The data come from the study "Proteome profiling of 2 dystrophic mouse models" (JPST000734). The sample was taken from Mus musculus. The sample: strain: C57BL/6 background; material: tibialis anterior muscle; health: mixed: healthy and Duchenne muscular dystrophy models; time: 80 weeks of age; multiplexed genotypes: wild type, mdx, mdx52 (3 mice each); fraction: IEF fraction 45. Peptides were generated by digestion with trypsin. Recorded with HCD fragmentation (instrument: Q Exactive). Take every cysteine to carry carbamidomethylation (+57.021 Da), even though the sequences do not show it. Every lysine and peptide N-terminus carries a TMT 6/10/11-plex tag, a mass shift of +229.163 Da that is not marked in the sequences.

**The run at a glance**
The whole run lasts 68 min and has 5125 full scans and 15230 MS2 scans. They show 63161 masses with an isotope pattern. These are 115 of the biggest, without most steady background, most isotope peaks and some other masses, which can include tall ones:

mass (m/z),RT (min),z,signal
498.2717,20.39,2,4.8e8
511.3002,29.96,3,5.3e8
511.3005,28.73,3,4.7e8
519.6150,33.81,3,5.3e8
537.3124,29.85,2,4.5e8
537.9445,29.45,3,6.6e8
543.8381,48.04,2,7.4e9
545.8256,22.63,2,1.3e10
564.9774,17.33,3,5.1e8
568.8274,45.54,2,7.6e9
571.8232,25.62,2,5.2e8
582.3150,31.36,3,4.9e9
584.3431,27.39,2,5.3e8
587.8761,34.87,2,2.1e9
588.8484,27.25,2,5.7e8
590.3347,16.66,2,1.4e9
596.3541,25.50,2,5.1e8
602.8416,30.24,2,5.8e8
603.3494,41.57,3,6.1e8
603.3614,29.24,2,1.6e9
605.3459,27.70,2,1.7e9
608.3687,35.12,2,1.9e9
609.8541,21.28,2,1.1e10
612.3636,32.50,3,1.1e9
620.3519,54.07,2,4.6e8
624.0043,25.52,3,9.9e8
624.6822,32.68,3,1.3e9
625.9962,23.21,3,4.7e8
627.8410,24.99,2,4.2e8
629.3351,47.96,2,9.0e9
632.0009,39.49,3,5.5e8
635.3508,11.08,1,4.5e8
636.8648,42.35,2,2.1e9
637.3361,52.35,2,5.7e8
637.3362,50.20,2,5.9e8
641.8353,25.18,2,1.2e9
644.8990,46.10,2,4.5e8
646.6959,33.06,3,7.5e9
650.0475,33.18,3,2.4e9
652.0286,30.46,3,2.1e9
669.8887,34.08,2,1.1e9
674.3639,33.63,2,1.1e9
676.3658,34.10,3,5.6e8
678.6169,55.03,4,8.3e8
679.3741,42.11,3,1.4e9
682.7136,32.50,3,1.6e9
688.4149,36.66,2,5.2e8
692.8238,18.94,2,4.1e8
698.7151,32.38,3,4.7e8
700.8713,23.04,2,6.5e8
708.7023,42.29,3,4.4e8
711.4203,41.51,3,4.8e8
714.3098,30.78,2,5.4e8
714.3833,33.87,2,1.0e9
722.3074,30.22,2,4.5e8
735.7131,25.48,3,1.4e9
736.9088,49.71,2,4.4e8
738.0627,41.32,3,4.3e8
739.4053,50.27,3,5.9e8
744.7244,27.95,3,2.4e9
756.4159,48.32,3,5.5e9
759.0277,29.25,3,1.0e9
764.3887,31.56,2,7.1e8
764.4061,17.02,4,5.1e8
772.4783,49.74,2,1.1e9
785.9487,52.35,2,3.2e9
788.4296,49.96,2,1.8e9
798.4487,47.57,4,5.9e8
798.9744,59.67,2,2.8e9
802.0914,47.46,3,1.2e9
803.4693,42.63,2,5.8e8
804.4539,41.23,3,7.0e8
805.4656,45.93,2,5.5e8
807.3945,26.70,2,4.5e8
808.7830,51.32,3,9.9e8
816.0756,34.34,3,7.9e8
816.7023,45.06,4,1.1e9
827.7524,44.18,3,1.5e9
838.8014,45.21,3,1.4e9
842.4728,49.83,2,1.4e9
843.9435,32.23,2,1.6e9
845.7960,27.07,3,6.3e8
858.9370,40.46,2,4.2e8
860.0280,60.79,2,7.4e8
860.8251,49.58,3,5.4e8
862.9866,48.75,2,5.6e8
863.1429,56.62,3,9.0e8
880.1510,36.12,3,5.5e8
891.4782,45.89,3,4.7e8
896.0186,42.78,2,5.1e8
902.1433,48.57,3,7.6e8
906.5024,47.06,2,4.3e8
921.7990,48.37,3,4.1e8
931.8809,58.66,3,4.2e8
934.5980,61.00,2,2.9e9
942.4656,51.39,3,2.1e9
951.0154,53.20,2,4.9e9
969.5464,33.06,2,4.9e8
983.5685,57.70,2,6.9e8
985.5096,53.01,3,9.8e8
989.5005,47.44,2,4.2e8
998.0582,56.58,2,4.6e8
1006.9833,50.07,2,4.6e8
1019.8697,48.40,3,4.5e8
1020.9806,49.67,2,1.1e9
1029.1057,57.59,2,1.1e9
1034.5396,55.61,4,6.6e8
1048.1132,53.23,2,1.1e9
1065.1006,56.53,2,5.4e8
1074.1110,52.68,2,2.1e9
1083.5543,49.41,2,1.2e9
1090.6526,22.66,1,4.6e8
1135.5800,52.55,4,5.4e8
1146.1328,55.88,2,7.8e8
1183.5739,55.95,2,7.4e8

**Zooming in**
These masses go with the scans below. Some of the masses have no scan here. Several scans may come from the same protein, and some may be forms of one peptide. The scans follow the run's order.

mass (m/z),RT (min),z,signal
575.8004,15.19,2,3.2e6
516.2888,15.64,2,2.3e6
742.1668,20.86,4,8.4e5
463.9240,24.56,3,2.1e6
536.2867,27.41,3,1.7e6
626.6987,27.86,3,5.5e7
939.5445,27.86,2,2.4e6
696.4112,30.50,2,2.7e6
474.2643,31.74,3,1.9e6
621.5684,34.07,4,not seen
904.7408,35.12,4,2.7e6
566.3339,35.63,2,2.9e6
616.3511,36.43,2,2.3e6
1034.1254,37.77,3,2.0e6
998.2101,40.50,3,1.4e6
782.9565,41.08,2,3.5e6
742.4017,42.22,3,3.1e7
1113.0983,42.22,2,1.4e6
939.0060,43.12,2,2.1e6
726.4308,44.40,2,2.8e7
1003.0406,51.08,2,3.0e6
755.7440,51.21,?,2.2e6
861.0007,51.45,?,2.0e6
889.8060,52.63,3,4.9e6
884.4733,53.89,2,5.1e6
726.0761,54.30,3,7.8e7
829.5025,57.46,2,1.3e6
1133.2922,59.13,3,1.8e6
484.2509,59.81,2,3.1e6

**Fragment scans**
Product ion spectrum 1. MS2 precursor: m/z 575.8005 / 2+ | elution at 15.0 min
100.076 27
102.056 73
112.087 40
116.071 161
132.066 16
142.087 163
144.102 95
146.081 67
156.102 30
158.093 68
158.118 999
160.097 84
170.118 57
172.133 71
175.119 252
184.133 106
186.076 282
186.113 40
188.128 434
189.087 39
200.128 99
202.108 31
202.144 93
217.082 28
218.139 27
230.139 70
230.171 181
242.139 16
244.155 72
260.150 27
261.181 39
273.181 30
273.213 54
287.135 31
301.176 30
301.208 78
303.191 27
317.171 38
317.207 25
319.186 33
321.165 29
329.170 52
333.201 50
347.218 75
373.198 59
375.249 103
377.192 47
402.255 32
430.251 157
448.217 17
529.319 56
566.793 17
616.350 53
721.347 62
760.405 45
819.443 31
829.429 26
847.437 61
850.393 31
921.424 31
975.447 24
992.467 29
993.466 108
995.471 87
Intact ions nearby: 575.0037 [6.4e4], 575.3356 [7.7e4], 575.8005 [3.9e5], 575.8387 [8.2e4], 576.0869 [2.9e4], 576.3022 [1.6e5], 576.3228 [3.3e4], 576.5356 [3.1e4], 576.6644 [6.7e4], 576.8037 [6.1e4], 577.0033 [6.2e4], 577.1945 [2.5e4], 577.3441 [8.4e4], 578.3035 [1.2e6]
ID: AEVSSGSER
Estimated probability: 0.99
From: Adenylate kinase isoenzyme 1 (Ak1, Q9R0Y5)
Annotation: 175.119 y1 | 448.217 y4 | 721.347 y7 | 850.393 y8 | 301.208 b1 | 430.251 b2 | 529.319 b3 | 616.350 b4 | 760.405 b6 | 847.437 b7 | 158.093 y1-NH3 | 287.135 y2-NH3 | 829.429 b7-H2O | 273.213 a1 | 402.255 a2 | 819.443 a7 | 566.793 prec-H2O++ | 102.056 Imm-E | 112.087 Imm-R-NH3 | 230.171 intact tag

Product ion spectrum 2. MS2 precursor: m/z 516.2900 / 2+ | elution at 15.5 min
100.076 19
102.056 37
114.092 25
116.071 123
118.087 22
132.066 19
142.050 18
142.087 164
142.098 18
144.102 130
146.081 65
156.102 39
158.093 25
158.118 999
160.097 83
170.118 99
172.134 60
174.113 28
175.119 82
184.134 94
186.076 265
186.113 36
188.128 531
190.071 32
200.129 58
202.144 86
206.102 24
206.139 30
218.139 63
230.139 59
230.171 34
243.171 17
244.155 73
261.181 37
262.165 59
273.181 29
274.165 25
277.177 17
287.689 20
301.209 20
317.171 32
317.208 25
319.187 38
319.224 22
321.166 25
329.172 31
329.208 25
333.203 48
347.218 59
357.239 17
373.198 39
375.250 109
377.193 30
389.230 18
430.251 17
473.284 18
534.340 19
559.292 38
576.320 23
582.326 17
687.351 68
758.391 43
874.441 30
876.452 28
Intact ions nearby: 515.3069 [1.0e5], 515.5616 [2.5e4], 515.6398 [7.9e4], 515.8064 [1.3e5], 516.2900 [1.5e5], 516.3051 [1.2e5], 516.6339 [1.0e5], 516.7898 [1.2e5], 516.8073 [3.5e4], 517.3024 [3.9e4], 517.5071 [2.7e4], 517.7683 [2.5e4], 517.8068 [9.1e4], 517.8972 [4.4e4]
ID: AEEQAVR
Estimated probability: 0.90
From: Plectin (Plec, Q9QXS1)
Annotation: 175.119 y1 | 473.284 y4 | 301.209 b1 | 430.251 b2 | 559.292 b3 | 687.351 b4 | 758.391 b5 | 158.093 y1-NH3 | 102.056 Imm-E | 230.171 intact tag

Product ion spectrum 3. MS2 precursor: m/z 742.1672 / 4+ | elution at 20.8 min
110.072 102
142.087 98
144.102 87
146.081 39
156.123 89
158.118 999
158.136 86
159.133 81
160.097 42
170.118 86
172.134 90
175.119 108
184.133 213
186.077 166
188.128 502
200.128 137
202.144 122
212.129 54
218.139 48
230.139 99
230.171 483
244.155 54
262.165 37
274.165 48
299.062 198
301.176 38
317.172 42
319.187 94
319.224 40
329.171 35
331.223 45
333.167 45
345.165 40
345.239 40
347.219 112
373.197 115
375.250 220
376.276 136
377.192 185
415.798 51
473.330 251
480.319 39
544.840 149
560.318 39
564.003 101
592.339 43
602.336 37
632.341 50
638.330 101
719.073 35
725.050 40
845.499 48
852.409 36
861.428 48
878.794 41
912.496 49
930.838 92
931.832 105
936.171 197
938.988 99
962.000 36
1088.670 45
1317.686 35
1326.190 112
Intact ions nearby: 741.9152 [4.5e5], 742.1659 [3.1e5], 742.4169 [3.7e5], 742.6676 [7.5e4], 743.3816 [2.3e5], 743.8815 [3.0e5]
ID: GEKEEEDKEDEEKPK picked at isotope +1
Estimated probability: 0.90
From: Heat shock protein HSP 90-beta (Hsp90ab1, P11499)
Annotation: 376.276 y1 | 473.330 y2 | 415.798 y3++ | 480.319 y4++ | 1088.670 y5 | 544.840 y5++ | 845.499 y8++ | 564.003 y8+++ | 638.330 b7++ | 938.988 b10++ | 230.171 intact tag

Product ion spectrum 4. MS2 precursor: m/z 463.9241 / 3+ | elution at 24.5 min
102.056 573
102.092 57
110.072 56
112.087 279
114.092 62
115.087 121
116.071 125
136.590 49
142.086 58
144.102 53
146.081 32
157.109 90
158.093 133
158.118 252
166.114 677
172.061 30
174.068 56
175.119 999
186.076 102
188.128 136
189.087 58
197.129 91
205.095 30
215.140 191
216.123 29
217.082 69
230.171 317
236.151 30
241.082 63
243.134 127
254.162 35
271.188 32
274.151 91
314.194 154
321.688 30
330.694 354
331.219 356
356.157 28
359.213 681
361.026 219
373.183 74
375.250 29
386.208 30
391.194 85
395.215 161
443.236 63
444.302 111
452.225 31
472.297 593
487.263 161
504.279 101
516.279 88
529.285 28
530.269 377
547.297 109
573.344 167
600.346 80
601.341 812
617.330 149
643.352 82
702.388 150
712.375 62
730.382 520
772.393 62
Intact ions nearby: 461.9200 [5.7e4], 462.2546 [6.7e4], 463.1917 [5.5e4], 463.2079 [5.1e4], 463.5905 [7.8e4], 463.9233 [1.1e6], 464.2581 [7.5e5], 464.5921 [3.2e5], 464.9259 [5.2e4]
ID: EVE(+14.02)ESLERR
Estimated probability: 0.40
From: E3 ubiquitin-protein transferase MAEA (Maea, Q4VC33), if the peptide is right
Annotation: 175.119 y1 | 331.219 y2 | 166.114 y2++ | 573.344 y4 | 330.694 y5++ | 395.215 y6++ | 516.279 y8++ | 359.213 b1 | 601.341 b3 | 730.382 b4 | 157.109 y1-H2O | 158.093 y1-NH3 | 314.194 y2-NH3 | 443.236 y3-NH3 | 643.352 y5-NH3 | 321.688 y5-H2O++ | 772.393 y6-NH3 | 386.208 y6-H2O++ | 712.375 b4-H2O | 702.388 a4 | 189.087 ES-CO internal | 215.140 VE(+14.02)-CO internal | 217.082 ES internal | 243.134 VE(+14.02) internal | 102.056 Imm-E | 112.087 Imm-R-NH3 | 230.171 intact tag

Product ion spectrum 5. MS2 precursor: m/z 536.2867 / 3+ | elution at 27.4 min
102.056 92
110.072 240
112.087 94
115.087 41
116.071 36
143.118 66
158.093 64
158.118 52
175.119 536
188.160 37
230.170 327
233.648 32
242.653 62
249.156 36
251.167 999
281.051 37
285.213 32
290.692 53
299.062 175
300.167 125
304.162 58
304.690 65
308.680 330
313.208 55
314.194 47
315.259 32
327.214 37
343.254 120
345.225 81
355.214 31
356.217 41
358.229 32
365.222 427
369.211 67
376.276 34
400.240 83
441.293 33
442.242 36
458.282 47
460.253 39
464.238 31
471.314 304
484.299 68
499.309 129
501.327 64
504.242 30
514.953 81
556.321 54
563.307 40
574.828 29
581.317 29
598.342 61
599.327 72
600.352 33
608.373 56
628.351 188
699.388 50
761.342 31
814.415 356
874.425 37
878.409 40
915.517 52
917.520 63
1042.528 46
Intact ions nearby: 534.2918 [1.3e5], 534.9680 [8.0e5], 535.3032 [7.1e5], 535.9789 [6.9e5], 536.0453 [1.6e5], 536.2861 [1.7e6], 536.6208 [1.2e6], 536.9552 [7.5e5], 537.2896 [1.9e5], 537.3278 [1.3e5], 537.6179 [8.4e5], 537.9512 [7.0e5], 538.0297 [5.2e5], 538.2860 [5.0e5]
ID: M(+15.99)SVEADIN(+0.98)GLRR
Estimated probability: 0.99
From: Keratin, type I cytoskeletal 14 (Krt14, Q61781) (or a close relative), a common contaminant
Annotation: 175.119 y1 | 501.327 y4 | 251.167 y4++ | 308.680 y5++ | 365.222 y6++ | 464.238 b2 | 563.307 b3 | 878.409 b6 | 158.093 y1-NH3 | 313.208 y2-H2O | 314.194 y2-NH3 | 484.299 y4-NH3 | 242.653 y4-NH3++ | 599.327 y5-NH3 | 300.167 y5-NH3++ | 400.240 b2-CH4SO | 499.309 b3-CH4SO | 628.351 b4-CH4SO | 699.388 b5-CH4SO | 814.415 b6-CH4SO | 1042.528 b8-CH4SO | 514.953 prec-CH4SO+++ | 327.214 GLR internal | 442.242 N(+0.98)GLR internal | 102.056 Imm-E | 112.087 Imm-R-NH3 | 230.170 intact tag

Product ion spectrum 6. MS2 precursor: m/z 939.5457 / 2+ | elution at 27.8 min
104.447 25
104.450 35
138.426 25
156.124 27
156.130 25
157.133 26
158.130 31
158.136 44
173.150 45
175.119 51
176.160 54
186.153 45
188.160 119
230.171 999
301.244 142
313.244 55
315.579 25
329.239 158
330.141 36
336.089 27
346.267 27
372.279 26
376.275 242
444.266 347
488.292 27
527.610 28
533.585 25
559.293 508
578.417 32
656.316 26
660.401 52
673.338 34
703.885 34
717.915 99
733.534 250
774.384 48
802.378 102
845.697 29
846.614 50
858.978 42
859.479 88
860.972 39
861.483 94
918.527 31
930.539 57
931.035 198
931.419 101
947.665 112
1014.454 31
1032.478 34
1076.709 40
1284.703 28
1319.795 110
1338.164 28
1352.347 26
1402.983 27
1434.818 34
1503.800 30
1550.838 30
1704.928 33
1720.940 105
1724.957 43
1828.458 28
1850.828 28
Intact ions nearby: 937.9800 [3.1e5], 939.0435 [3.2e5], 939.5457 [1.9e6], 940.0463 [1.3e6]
ID: VDDNEETIKK
Estimated probability: 0.99
From: Adenylate kinase isoenzyme 1 (Ak1, Q9R0Y5)
Annotation: 376.275 y1 | 733.534 y2 | 846.614 y3 | 947.665 y4 | 1076.709 y5 | 1319.795 y7 | 660.401 y7++ | 1434.818 y8 | 717.915 y8++ | 329.239 b1 | 444.266 b2 | 559.293 b3 | 673.338 b4 | 802.378 b5 | 931.419 b6 | 1032.478 b7 | 656.316 b4-NH3 | 1014.454 b7-H2O | 301.244 a1 | 774.384 a5 | 930.539 prec-H2O++ | 931.035 prec-NH3++ | 230.171 intact tag

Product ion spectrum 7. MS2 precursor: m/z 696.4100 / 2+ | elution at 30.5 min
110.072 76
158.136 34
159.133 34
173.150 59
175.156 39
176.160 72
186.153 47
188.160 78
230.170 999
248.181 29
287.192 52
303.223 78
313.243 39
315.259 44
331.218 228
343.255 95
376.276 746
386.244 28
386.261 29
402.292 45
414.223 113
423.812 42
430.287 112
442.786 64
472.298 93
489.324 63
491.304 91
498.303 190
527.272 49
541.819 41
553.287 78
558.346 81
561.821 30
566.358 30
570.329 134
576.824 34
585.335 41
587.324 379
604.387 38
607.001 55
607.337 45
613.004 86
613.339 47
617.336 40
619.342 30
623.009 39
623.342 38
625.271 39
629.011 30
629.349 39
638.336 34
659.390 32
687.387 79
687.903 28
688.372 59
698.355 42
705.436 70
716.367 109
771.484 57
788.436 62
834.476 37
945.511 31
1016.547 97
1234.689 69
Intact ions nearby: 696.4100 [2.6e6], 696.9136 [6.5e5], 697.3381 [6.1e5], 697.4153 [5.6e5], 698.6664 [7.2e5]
ID: TVQETIDK
Estimated probability: 0.99
From: Golgin subfamily A member 4 (Golga4, Q91VW5)
Annotation: 376.276 y1 | 491.304 y2 | 604.387 y3 | 705.436 y4 | 834.476 y5 | 331.218 b1 | 430.287 b2 | 558.346 b3 | 687.387 b4 | 788.436 b5 | 1016.547 b7 | 945.511 y6-NH3 | 303.223 a1 | 402.292 a2 | 659.390 a4 | 687.903 prec-NH3++ | 230.170 intact tag

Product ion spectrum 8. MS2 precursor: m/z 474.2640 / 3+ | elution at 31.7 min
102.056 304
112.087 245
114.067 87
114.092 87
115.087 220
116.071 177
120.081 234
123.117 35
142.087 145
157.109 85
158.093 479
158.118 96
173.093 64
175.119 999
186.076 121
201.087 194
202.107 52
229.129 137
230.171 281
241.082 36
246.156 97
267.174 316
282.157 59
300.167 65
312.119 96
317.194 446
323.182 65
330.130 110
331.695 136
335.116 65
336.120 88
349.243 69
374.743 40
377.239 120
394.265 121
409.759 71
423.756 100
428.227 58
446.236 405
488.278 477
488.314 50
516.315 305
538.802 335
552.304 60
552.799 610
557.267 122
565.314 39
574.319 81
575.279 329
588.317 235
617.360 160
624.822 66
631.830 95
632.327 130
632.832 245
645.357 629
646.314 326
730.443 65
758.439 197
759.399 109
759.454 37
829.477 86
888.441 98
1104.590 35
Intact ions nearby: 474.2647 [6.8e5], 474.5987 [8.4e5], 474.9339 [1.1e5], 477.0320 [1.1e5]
ID: FRELAEEAAR
Estimated probability: 0.99
From: Plectin (Plec, Q9QXS1)
Annotation: 175.119 y1 | 246.156 y2 | 317.194 y3 | 446.236 y4 | 575.279 y5 | 646.314 y6 | 759.399 y7 | 888.441 y8 | 377.239 b1 | 267.174 b2++ | 331.695 b3++ | 423.756 b5++ | 488.278 b6++ | 1104.590 b7 | 552.799 b7++ | 588.317 b8++ | 157.109 y1-H2O | 158.093 y1-NH3 | 229.129 y2-NH3 | 300.167 y3-NH3 | 428.227 y4-H2O | 557.267 y5-H2O | 516.315 b2-NH3 | 645.357 b3-NH3 | 323.182 b3-NH3++ | 758.439 b4-NH3 | 829.477 b5-NH3 | 349.243 a1 | 173.093 AE-CO internal | 201.087 AE internal | 312.119 AEE-H2O internal | 330.130 AEE internal | 102.056 Imm-E | 112.087 Imm-R-NH3 | 120.081 Imm-F | 230.171 intact tag

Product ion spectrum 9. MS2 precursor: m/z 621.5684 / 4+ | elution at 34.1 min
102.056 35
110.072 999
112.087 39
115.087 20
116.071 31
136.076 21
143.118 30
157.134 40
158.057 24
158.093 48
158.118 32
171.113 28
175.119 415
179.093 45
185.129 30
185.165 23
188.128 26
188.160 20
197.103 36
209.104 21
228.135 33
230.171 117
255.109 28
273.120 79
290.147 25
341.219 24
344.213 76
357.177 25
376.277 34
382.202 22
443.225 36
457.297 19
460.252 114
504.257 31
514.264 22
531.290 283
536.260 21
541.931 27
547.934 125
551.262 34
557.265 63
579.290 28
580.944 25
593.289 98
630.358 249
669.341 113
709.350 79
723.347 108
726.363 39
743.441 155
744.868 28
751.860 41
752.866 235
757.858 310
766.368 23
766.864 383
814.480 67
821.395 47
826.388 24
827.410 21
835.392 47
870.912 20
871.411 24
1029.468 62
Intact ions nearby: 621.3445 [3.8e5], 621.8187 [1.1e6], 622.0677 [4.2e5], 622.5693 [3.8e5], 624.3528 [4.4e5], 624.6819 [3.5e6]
ID: NIDD(-18.01)GTSDRPYSHALVAGIDR
Estimated probability: 0.45
Alternative assignments: NID(-18.01)DGTSDRPYSHALVAGIDR, probability 0.45
The fragments leave the site open.
From: Large ribosomal subunit protein eL27 (Rpl27, P61358)
Annotation, taking the likeliest candidate: 175.119 y1 | 290.147 y2 | 460.252 y4 | 531.290 y5 | 630.358 y6 | 743.441 y7 | 814.480 y8 | 344.213 b1 | 457.297 b2 | 669.341 b4 | 726.363 b5 | 827.410 b6 | 1029.468 b8 | 593.289 b9++ | 723.347 b11++ | 766.864 b12++ | 835.392 b13++ | 557.265 b13+++ | 870.912 b14++ | 580.944 b14+++ | 158.093 y1-NH3 | 273.120 y2-NH3 | 443.225 y4-NH3 | 514.264 y5-NH3 | 757.858 b12-H2O++ | 826.388 b13-H2O++ | 143.118 VA-CO internal | 157.134 AL-CO internal | 171.113 VA internal | 185.129 AL internal | 209.104 HA internal | 228.135 VAG internal | 341.219 LVAG internal | 357.177 AGID internal | 504.257 RPYS internal | 110.072 Imm-H | 112.087 Imm-R-NH3 | 136.076 Imm-Y | 230.171 intact tag | 871.411 b14++ isotope

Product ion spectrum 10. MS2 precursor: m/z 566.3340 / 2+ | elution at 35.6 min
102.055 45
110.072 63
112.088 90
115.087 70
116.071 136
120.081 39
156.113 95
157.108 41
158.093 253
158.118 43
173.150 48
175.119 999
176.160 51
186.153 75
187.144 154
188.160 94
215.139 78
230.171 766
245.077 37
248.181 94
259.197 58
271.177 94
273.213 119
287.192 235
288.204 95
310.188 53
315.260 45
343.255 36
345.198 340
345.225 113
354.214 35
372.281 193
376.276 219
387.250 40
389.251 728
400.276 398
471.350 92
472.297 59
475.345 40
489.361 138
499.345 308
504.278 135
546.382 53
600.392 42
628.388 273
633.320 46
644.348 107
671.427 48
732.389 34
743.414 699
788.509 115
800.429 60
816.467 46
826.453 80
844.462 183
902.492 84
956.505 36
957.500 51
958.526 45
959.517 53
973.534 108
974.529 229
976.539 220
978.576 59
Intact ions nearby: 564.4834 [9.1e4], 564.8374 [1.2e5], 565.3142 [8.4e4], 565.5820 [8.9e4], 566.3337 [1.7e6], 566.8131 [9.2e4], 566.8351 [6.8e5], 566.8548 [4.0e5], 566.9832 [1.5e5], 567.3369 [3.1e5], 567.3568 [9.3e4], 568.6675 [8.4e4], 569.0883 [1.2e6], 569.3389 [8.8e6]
ID: GLVEDTLR
Estimated probability: 0.99
From: Plectin (Plec, Q9QXS1)
Annotation: 175.119 y1 | 288.204 y2 | 389.251 y3 | 504.278 y4 | 633.320 y5 | 732.389 y6 | 287.192 b1 | 400.276 b2 | 499.345 b3 | 628.388 b4 | 743.414 b5 | 844.462 b6 | 157.108 y1-H2O | 158.093 y1-NH3 | 271.177 y2-NH3 | 826.453 b6-H2O | 259.197 a1 | 372.281 a2 | 471.350 a3 | 600.392 a4 | 816.467 a6 | 187.144 TL-CO internal | 215.139 TL internal | 245.077 ED internal | 102.055 Imm-E | 112.088 Imm-R-NH3 | 230.171 intact tag

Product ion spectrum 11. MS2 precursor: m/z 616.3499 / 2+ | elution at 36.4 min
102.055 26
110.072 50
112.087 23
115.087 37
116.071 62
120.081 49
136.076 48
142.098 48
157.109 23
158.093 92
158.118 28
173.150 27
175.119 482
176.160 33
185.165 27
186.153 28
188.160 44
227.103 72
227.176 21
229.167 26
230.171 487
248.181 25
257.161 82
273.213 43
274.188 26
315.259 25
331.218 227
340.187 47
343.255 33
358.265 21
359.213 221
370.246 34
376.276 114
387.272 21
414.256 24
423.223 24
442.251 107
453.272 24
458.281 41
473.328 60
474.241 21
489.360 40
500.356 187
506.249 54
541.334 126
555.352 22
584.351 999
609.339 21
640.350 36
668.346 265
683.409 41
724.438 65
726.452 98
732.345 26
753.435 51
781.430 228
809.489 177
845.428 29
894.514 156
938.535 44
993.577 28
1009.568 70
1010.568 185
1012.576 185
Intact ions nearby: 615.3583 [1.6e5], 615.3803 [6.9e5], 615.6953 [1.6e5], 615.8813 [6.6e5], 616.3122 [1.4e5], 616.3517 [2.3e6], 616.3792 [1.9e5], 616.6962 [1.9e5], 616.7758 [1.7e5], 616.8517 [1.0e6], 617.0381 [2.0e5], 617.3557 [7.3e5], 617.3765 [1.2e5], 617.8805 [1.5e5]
ID: EM(+15.99)PELLVR
Estimated probability: 0.99
From: Myomegalin (Pde4dip, Q80YT7)
Annotation: 175.119 y1 | 274.188 y2 | 387.272 y3 | 500.356 y4 | 726.452 y6 | 359.213 b1 | 506.249 b2 | 732.345 b4 | 845.428 b5 | 157.109 y1-H2O | 158.093 y1-NH3 | 257.161 y2-NH3 | 370.246 y3-NH3 | 809.489 y7-CH4SO | 442.251 b2-CH4SO | 668.346 b4-CH4SO | 781.430 b5-CH4SO | 894.514 b6-CH4SO | 993.577 b7-CH4SO | 331.218 a1 | 584.351 prec-CH4SO++ | 340.187 PEL internal | 453.272 PELL internal | 102.055 Imm-E | 112.087 Imm-R-NH3 | 230.171 intact tag

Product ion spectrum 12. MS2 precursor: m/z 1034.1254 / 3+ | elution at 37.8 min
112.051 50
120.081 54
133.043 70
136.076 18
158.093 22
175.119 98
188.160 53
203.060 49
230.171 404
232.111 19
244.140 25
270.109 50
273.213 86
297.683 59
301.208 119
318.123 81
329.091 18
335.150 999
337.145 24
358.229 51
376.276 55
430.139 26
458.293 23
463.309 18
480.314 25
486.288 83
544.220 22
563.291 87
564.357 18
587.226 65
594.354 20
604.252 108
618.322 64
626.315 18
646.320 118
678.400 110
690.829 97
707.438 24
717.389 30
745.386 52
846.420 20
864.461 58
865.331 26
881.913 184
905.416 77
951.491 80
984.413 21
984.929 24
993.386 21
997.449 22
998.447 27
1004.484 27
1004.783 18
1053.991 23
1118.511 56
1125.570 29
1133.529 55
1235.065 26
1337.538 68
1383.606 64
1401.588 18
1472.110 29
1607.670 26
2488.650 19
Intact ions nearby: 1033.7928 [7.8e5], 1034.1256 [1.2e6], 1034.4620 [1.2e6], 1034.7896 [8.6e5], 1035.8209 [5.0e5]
ID: AGQCVCVEGFRGPDCAIQTCPGDCR picked at isotope +1
Estimated probability: 0.99
From: Tenascin XB (Tnxb, A0A5F8MPH8)
Annotation: 175.119 y1 | 335.150 y2 | 604.252 y5 | 865.331 y7 | 993.386 y8 | 1337.538 y11 | 301.208 b1 | 358.229 b2 | 486.288 b3 | 646.320 b4 | 745.386 b5 | 905.416 b6 | 1004.484 b7 | 1133.529 b8 | 881.913 b14++ | 997.449 b16++ | 1053.991 b17++ | 158.093 y1-NH3 | 318.123 y2-NH3 | 587.226 y5-NH3 | 273.213 a1 | 458.293 a3 | 618.322 a4 | 717.389 a5 | 270.109 GPD internal | 430.139 GPDC internal | 120.081 Imm-F | 133.043 Imm-C(cam) | 230.171 intact tag

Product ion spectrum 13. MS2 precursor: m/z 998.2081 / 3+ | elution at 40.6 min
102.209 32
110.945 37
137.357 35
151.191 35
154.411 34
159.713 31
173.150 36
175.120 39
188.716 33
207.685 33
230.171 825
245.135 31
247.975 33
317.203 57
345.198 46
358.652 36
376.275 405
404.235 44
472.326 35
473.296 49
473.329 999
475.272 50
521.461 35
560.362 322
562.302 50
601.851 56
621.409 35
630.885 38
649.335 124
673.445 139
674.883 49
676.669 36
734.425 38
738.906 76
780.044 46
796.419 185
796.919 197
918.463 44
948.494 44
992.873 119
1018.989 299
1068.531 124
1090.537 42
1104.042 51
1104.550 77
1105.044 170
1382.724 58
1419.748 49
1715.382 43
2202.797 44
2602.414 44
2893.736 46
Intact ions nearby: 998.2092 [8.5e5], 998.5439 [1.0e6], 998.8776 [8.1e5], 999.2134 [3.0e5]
ID: SSASSLNNKEDNESDVALLSPK
Estimated probability: 0.99
From: Vinexin (Sorbs3, Q9R1Z8)
Annotation: 376.275 y1 | 473.329 y2 | 560.362 y3 | 673.445 y4 | 317.203 b1 | 404.235 b2 | 475.272 b3 | 562.302 b4 | 649.335 b5 | 738.906 b10++ | 796.419 b11++ | 1018.989 b15++ | 1068.531 b16++ | 1104.042 b17++ | 230.171 intact tag | 796.919 b11++ isotope | 1104.550 b17++ isotope | 1105.044 b17++ 2nd isotope

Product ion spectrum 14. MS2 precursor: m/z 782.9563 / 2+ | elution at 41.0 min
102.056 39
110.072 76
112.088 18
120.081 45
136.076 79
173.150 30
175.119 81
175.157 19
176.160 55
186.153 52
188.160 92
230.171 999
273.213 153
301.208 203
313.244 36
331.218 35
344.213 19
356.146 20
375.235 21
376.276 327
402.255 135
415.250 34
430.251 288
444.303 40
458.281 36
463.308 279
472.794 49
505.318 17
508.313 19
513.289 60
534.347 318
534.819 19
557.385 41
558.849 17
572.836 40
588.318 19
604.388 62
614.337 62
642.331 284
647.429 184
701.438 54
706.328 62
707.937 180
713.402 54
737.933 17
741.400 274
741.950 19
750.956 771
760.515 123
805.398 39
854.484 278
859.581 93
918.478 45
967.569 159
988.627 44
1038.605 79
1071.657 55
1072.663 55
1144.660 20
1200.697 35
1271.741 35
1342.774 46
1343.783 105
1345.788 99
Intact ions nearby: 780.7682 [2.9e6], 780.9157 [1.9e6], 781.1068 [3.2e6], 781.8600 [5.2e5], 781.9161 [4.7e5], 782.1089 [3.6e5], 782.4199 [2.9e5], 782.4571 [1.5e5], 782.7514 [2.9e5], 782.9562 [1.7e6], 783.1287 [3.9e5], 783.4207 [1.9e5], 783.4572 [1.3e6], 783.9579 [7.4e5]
ID: AEM(+15.99)EVLLASK
Estimated probability: 0.99
From: Plectin (Plec, Q9QXS1)
Annotation: 376.276 y1 | 463.308 y2 | 534.347 y3 | 647.429 y4 | 760.515 y5 | 859.581 y6 | 988.627 y7 | 301.208 b1 | 430.251 b2 | 706.328 b4 | 805.398 b5 | 918.478 b6 | 1071.657 y8-CH4SO | 513.289 b3-CH4SO | 642.331 b4-CH4SO | 741.400 b5-CH4SO | 854.484 b6-CH4SO | 967.569 b7-CH4SO | 1038.605 b8-CH4SO | 273.213 a1 | 402.255 a2 | 750.956 prec-CH4SO++ | 102.056 Imm-E | 230.171 intact tag | 1072.663 y8-CH4SO isotope

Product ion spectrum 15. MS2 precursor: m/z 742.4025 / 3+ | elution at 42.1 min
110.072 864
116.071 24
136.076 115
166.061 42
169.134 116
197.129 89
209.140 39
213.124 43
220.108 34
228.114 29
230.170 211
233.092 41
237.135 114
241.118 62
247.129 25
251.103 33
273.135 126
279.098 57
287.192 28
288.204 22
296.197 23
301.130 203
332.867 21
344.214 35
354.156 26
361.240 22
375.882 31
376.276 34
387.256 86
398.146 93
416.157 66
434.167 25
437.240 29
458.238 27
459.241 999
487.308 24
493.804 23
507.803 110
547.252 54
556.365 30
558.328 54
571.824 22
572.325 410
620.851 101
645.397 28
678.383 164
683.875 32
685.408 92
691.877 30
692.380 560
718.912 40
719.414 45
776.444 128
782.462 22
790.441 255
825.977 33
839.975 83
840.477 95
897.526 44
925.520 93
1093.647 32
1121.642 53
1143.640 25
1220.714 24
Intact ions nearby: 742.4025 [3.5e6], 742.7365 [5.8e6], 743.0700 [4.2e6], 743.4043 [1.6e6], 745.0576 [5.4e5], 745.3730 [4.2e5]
ID: GGDPTKEPE(+14.02)PVVHYDI
Estimated probability: 0.90
From: NADH dehydrogenase [ubiquinone] 1 beta subcomplex subunit 8, mitochondrial (Ndufb8, Q9D6J5)
Annotation: 247.129 y2 | 547.252 y4 | 287.192 b1 | 344.214 b2 | 459.241 b3 | 507.803 b6++ | 1143.640 b7 | 572.325 b7++ | 620.851 b8++ | 692.380 b9++ | 790.441 b11++ | 839.975 b12++ | 169.134 PV-CO internal | 197.129 PV internal | 209.140 VH-CO internal | 213.124 PE(+14.02)-CO internal | 237.135 VH internal | 241.118 PE(+14.02) internal | 251.103 YD-CO internal | 273.135 HY-CO internal | 279.098 YD internal | 296.197 PVV internal | 301.130 HY internal | 416.157 HYD internal | 437.240 PE(+14.02)PV internal | 487.308 KE internal | 556.365 PTK internal | 685.408 PTKE internal | 782.462 PTKEP internal | 925.520 PTKEPE(+14.02) internal | 110.072 Imm-H | 136.076 Imm-Y | 230.170 intact tag | 840.477 b12++ isotope

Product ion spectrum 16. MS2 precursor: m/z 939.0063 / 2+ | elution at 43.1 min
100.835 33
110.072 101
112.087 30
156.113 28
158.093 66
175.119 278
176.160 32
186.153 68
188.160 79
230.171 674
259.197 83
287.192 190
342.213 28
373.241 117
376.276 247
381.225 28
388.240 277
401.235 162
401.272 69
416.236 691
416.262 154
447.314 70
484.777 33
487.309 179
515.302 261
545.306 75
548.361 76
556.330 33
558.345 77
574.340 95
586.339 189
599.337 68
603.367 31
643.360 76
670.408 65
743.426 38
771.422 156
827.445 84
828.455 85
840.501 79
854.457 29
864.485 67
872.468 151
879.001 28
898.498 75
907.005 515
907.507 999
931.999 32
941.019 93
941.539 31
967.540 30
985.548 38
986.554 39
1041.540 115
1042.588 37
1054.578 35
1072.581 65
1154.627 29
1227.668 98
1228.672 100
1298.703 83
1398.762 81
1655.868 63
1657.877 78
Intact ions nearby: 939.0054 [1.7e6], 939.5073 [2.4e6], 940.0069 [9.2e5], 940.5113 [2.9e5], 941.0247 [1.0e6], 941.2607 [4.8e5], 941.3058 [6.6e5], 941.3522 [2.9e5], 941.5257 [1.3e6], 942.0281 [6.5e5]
ID: GEVAGQTLSLM(+15.99)EQLR
Estimated probability: 0.99
From: Glutamine--tRNA ligase (Qars1, Q8BML9)
Annotation: 175.119 y1 | 416.262 y3 | 545.306 y4 | 287.192 b1 | 416.236 b2 | 515.302 b3 | 586.339 b4 | 643.360 b5 | 771.422 b6 | 872.468 b7 | 985.548 b8 | 1072.581 b9 | 158.093 y1-NH3 | 828.455 y7-CH4SO | 941.539 y8-CH4SO | 1042.588 y9-CH4SO | 1227.668 y11-CH4SO | 1298.703 y12-CH4SO | 854.457 b7-H2O | 967.540 b8-H2O | 1054.578 b9-H2O | 259.197 a1 | 388.240 a2 | 487.309 a3 | 558.345 a4 | 743.426 a6 | 907.005 prec-CH4SO++ | 112.087 Imm-R-NH3 | 230.171 intact tag | 907.507 prec-CH4SO++ isotope | 986.554 b8 isotope | 1228.672 y11-CH4SO isotope

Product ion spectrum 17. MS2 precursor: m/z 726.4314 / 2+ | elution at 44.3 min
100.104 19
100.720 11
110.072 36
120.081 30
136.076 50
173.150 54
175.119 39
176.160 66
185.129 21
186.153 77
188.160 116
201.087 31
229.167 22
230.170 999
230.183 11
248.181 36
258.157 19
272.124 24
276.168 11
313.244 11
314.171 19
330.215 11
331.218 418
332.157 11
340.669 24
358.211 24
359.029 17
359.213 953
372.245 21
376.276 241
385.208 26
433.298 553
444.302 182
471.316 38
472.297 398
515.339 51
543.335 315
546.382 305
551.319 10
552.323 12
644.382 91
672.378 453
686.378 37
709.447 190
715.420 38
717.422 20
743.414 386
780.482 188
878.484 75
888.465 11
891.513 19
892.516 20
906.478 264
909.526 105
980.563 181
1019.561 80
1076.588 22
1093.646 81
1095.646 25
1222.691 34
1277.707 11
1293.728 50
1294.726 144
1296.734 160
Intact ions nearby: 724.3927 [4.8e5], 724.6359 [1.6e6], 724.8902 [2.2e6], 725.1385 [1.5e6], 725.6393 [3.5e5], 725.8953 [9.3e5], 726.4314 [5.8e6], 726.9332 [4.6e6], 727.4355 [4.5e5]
ID: EIAEAYLGK
Estimated probability: 0.99
From: Heat shock cognate 71 kDa protein (Hspa8, P63017)
Annotation: 376.276 y1 | 433.298 y2 | 546.382 y3 | 709.447 y4 | 780.482 y5 | 909.526 y6 | 980.563 y7 | 1093.646 y8 | 359.213 b1 | 472.297 b2 | 543.335 b3 | 672.378 b4 | 743.414 b5 | 906.478 b6 | 1019.561 b7 | 1076.588 b8 | 891.513 y6-H2O | 888.465 b6-H2O | 331.218 a1 | 444.302 a2 | 515.339 a3 | 644.382 a4 | 715.420 a5 | 878.484 a6 | 717.422 prec-H2O++ | 185.129 IA internal | 201.087 AE internal | 272.124 AEA internal | 314.171 IAE internal | 385.208 IAEA internal | 136.076 Imm-Y | 230.170 intact tag | 892.516 y6-H2O isotope

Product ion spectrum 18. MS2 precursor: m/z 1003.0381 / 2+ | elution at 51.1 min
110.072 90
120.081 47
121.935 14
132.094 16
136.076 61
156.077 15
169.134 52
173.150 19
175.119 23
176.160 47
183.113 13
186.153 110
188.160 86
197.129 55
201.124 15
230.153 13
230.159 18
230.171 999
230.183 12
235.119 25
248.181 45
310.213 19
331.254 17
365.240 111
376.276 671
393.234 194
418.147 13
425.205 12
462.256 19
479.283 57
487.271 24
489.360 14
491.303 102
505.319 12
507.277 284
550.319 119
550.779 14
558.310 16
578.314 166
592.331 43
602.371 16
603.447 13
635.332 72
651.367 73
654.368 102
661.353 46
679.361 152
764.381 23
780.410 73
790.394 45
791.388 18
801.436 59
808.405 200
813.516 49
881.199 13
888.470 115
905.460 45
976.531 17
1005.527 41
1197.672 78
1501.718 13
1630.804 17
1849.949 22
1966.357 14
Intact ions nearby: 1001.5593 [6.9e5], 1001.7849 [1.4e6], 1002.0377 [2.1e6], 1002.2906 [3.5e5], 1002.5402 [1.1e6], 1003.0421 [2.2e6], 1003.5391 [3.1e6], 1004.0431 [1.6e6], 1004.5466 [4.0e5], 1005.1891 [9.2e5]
ID: YNATEPVISFYDK
Estimated probability: 0.99
From: Adenylate kinase isoenzyme 1 (Ak1, Q9R0Y5)
Annotation: 376.276 y1 | 491.303 y2 | 654.368 y3 | 801.436 y4 | 888.470 y5 | 1197.672 y8 | 393.234 b1 | 507.277 b2 | 578.314 b3 | 679.361 b4 | 808.405 b5 | 905.460 b6 | 661.353 b4-H2O | 790.394 b5-H2O | 365.240 a1 | 479.283 a2 | 550.319 a3 | 651.367 a4 | 780.410 a5 | 169.134 PV-CO internal | 183.113 IS-H2O internal | 197.129 PV internal | 201.124 IS internal | 310.213 PVI internal | 120.081 Imm-F | 136.076 Imm-Y | 230.171 intact tag

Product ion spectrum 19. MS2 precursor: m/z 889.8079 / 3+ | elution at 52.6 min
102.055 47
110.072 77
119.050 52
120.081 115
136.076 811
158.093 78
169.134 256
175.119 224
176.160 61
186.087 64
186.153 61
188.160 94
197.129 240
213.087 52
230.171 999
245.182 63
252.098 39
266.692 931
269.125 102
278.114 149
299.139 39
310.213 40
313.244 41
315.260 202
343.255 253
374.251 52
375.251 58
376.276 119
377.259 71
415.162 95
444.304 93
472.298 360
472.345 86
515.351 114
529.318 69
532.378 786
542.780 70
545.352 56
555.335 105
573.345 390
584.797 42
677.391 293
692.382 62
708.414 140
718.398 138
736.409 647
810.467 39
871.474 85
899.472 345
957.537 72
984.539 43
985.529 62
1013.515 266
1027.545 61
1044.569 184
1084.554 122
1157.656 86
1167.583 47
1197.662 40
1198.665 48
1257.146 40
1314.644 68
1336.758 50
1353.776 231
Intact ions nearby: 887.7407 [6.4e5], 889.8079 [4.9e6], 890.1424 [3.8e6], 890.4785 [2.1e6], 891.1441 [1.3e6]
ID: LETYYNATEPVISFYDKR
Estimated probability: 0.99
From: Adenylate kinase isoenzyme 1 (Ak1, Q9R0Y5)
Annotation: 175.119 y1 | 532.378 y2 | 266.692 y2++ | 810.467 y4 | 957.537 y5 | 1044.569 y6 | 1157.656 y7 | 1353.776 y9 | 677.391 y9++ | 343.255 b1 | 472.298 b2 | 573.345 b3 | 736.409 b4 | 899.472 b5 | 1013.515 b6 | 1084.554 b7 | 1314.644 b9 | 158.093 y1-NH3 | 515.351 y2-NH3 | 1027.545 y6-NH3 | 1336.758 y9-NH3 | 555.335 b3-H2O | 718.398 b4-H2O | 1167.583 b8-H2O | 315.260 a1 | 444.304 a2 | 545.352 a3 | 708.414 a4 | 871.474 a5 | 169.134 PV-CO internal | 186.087 NA internal | 197.129 PV internal | 278.114 YN internal | 310.213 PVI internal | 102.055 Imm-E | 120.081 Imm-F | 136.076 Imm-Y | 230.171 intact tag

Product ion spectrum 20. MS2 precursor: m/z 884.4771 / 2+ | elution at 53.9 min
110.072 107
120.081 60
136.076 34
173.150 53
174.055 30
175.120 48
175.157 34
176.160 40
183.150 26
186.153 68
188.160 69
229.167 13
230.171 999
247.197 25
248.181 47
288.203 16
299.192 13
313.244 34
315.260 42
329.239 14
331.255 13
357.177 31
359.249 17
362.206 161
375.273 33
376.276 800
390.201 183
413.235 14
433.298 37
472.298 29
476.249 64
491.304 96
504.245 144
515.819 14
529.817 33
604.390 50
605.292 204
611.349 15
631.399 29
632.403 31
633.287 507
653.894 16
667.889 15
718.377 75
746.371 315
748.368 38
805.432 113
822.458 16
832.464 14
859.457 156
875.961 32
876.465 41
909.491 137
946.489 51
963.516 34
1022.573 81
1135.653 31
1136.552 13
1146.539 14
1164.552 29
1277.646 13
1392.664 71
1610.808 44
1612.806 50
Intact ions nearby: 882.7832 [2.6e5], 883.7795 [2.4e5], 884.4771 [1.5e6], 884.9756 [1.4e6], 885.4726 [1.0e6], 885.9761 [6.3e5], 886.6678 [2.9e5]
ID: CNEIISW(+31.99)LDK
Estimated probability: 0.90
From: Heat shock cognate 71 kDa protein (Hspa8, P63017)
Annotation: 376.276 y1 | 491.304 y2 | 604.390 y3 | 822.458 y4 | 909.491 y5 | 1022.573 y6 | 1135.653 y7 | 390.201 b1 | 504.245 b2 | 633.287 b3 | 746.371 b4 | 859.457 b5 | 946.489 b6 | 1164.552 b7 | 1277.646 b8 | 1392.664 b9 | 359.249 y1-NH3 | 805.432 y4-NH3 | 1146.539 b7-H2O | 362.206 a1 | 476.249 a2 | 605.292 a3 | 718.377 a4 | 875.961 prec-NH3++ | 357.177 NEI internal | 230.171 intact tag | 876.465 prec-NH3++ isotope

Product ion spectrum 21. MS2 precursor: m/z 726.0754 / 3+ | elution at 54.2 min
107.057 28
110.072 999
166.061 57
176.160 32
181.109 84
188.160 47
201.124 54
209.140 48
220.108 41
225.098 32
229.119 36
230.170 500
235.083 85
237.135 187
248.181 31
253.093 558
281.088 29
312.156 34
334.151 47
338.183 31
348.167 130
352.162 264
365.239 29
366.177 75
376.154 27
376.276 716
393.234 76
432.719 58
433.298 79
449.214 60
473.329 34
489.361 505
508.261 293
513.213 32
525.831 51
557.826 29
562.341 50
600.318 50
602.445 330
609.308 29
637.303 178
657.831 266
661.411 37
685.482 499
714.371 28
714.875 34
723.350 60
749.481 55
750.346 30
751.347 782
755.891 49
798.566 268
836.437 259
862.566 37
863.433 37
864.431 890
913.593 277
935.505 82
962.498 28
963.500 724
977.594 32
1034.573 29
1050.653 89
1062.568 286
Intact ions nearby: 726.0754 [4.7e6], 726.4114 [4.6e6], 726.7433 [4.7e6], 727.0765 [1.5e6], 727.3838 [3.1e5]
ID: YDENLVVHDIM(+15.99)LLK
Estimated probability: 0.99
From: Chymase (Cma1, P21844)
Annotation: 376.276 y1 | 489.361 y2 | 602.445 y3 | 749.481 y4 | 862.566 y5 | 977.594 y6 | 557.826 y7++ | 393.234 b1 | 508.261 b2 | 637.303 b3 | 751.347 b4 | 864.431 b5 | 963.500 b6 | 1062.568 b7 | 600.318 b8++ | 657.831 b9++ | 714.371 b10++ | 685.482 y4-CH4SO | 798.566 y5-CH4SO | 913.593 y6-CH4SO | 1050.653 y7-CH4SO | 525.831 y7-CH4SO++ | 365.239 a1 | 609.308 a3 | 723.350 a4 | 836.437 a5 | 935.505 a6 | 1034.573 a7 | 201.124 DI-CO internal | 209.140 VH-CO internal | 225.098 HD-CO internal | 229.119 DI internal | 237.135 VH internal | 253.093 HD internal | 352.162 VHD internal | 366.177 HDI internal | 376.154 DIM(+15.99) internal | 513.213 HDIM(+15.99) internal | 110.072 Imm-H | 230.170 intact tag | 714.875 b10++ isotope

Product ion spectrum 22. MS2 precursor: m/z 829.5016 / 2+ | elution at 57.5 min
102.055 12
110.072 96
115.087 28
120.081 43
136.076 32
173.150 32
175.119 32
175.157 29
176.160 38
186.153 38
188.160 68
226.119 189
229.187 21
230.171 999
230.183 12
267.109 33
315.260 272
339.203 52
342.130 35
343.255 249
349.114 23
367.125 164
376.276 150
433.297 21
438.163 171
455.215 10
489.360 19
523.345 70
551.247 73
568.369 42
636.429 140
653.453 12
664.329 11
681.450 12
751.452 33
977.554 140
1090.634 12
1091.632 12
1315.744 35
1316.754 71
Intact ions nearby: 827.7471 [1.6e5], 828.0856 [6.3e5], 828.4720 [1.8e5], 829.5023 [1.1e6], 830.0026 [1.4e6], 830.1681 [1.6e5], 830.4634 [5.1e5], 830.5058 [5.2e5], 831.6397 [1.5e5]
ID: IPQLPEDLFK
Estimated probability: 0.99
From: Exportin-4 (Xpo4, Q9ESJ0)
Annotation: 376.276 y1 | 523.345 y2 | 636.429 y3 | 751.452 y4 | 977.554 y6 | 1090.634 y7 | 1315.744 y9 | 343.255 b1 | 568.369 b3 | 681.450 b4 | 315.260 a1 | 653.453 a4 | 339.203 PQL internal | 342.130 PED internal | 455.215 LPED internal | 102.055 Imm-E | 120.081 Imm-F | 230.171 intact tag | 1091.632 y7 isotope

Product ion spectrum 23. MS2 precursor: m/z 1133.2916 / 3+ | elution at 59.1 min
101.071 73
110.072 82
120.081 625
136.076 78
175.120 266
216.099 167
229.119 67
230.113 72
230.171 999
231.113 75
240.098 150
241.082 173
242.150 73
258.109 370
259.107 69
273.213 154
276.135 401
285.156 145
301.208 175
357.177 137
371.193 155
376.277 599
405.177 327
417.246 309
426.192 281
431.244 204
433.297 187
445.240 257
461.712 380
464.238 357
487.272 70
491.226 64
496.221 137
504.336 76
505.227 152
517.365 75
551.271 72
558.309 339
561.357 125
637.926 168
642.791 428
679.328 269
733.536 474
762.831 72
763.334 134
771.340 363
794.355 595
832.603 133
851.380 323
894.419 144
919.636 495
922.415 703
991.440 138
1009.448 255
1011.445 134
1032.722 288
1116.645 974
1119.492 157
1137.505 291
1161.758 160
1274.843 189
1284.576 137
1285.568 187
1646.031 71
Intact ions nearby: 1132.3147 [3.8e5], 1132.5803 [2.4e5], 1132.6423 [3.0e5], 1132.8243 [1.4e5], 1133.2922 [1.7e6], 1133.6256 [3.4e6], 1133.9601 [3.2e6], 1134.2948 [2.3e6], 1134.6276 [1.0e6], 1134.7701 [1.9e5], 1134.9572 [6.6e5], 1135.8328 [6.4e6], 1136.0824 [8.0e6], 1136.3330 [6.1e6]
ID: AM(+31.99)SQDGASQFQEVILQELELSVKK
Estimated probability: 0.90
From: UTP--glucose-1-phosphate uridylyltransferase (Ugp2, Q91ZJ5)
Annotation: 376.277 y1 | 733.536 y2 | 832.603 y3 | 919.636 y4 | 1032.722 y5 | 1161.758 y6 | 1274.843 y7 | 637.926 y7++ | 301.208 b1 | 464.238 b2 | 551.271 b3 | 679.328 b4 | 794.355 b5 | 851.380 b6 | 922.415 b7 | 1009.448 b8 | 1137.505 b9 | 1284.576 b10 | 991.440 b8-H2O | 1119.492 b9-H2O | 273.213 a1 | 894.419 a7 | 216.099 SQ internal | 229.119 EV internal | 230.113 QE-CO internal | 240.098 QE-H2O internal | 242.150 LQ internal | 258.109 QE internal | 276.135 QF internal | 357.177 QEV internal | 371.193 LQE internal | 405.177 FQE internal | 491.226 SQFQ internal | 101.071 Imm-Q | 120.081 Imm-F | 230.171 intact tag

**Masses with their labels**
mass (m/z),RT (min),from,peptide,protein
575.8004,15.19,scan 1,AEVSSGSER,Ak1
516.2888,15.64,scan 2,AEEQAVR,Plec
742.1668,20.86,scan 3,GEKEEEDKEDEEKPK picked at isotope +1,Hsp90ab1
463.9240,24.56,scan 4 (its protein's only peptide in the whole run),EVE(+14.02)ESLERR (only a guess),"Maea, if the peptide is right (rests on one peptide)"
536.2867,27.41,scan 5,M(+15.99)SVEADIN(+0.98)GLRR,"Krt14 (or a close relative), a contaminant"
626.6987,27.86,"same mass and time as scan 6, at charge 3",VDDNEETIKK,Ak1
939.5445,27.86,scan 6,VDDNEETIKK,Ak1
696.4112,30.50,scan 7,TVQETIDK,Golga4
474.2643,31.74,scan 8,FRELAEEAAR,Plec
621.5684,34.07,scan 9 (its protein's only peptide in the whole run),NIDD(-18.01)GTSDRPYSHALVAGIDR (site uncertain),Rpl27 (rests on one peptide)
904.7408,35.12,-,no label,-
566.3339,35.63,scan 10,GLVEDTLR,Plec
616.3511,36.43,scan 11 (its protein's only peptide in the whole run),EM(+15.99)PELLVR,Pde4dip (rests on one peptide)
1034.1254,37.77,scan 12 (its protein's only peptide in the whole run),AGQCVCVEGFRGPDCAIQTCPGDCR picked at isotope +1,Tnxb (rests on one peptide)
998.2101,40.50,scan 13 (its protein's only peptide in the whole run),SSASSLNNKEDNESDVALLSPK,Sorbs3 (rests on one peptide)
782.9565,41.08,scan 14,AEM(+15.99)EVLLASK,Plec
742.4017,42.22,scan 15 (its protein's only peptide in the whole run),GGDPTKEPE(+14.02)PVVHYDI,Ndufb8 (rests on one peptide)
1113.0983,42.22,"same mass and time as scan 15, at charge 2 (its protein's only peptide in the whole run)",GGDPTKEPE(+14.02)PVVHYDI,Ndufb8 (rests on one peptide)
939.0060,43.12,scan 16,GEVAGQTLSLM(+15.99)EQLR,Qars1
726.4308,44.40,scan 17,EIAEAYLGK,Hspa8
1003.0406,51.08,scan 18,YNATEPVISFYDK,Ak1
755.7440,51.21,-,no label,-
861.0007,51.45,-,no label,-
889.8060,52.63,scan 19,LETYYNATEPVISFYDKR,Ak1
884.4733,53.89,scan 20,CNEIISW(+31.99)LDK,Hspa8
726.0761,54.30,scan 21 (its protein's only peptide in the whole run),YDENLVVHDIM(+15.99)LLK,Cma1 (rests on one peptide)
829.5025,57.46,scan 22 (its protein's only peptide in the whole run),IPQLPEDLFK,Xpo4 (rests on one peptide)
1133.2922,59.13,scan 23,AM(+31.99)SQDGASQFQEVILQELELSVKK,Ugp2
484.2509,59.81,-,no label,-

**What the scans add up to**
- Scans 1, 6, 18 and 19: 4 peptides of Adenylate kinase isoenzyme 1 (Ak1, Q9R0Y5). These scans cover residues 45-53, 139-148 and 150-167 of its 194 residues.
- Scans 2, 8, 10 and 14: 4 peptides of Plectin (Plec, Q9QXS1). These scans cover residues 1824-1830, 1907-1916, 1941-1950 and 2056-2063 of its 4691 residues.
- Scans 17 and 20: 2 peptides of Heat shock cognate 71 kDa protein (Hspa8, P63017). These scans cover residues 129-137 and 574-583 of its 646 residues.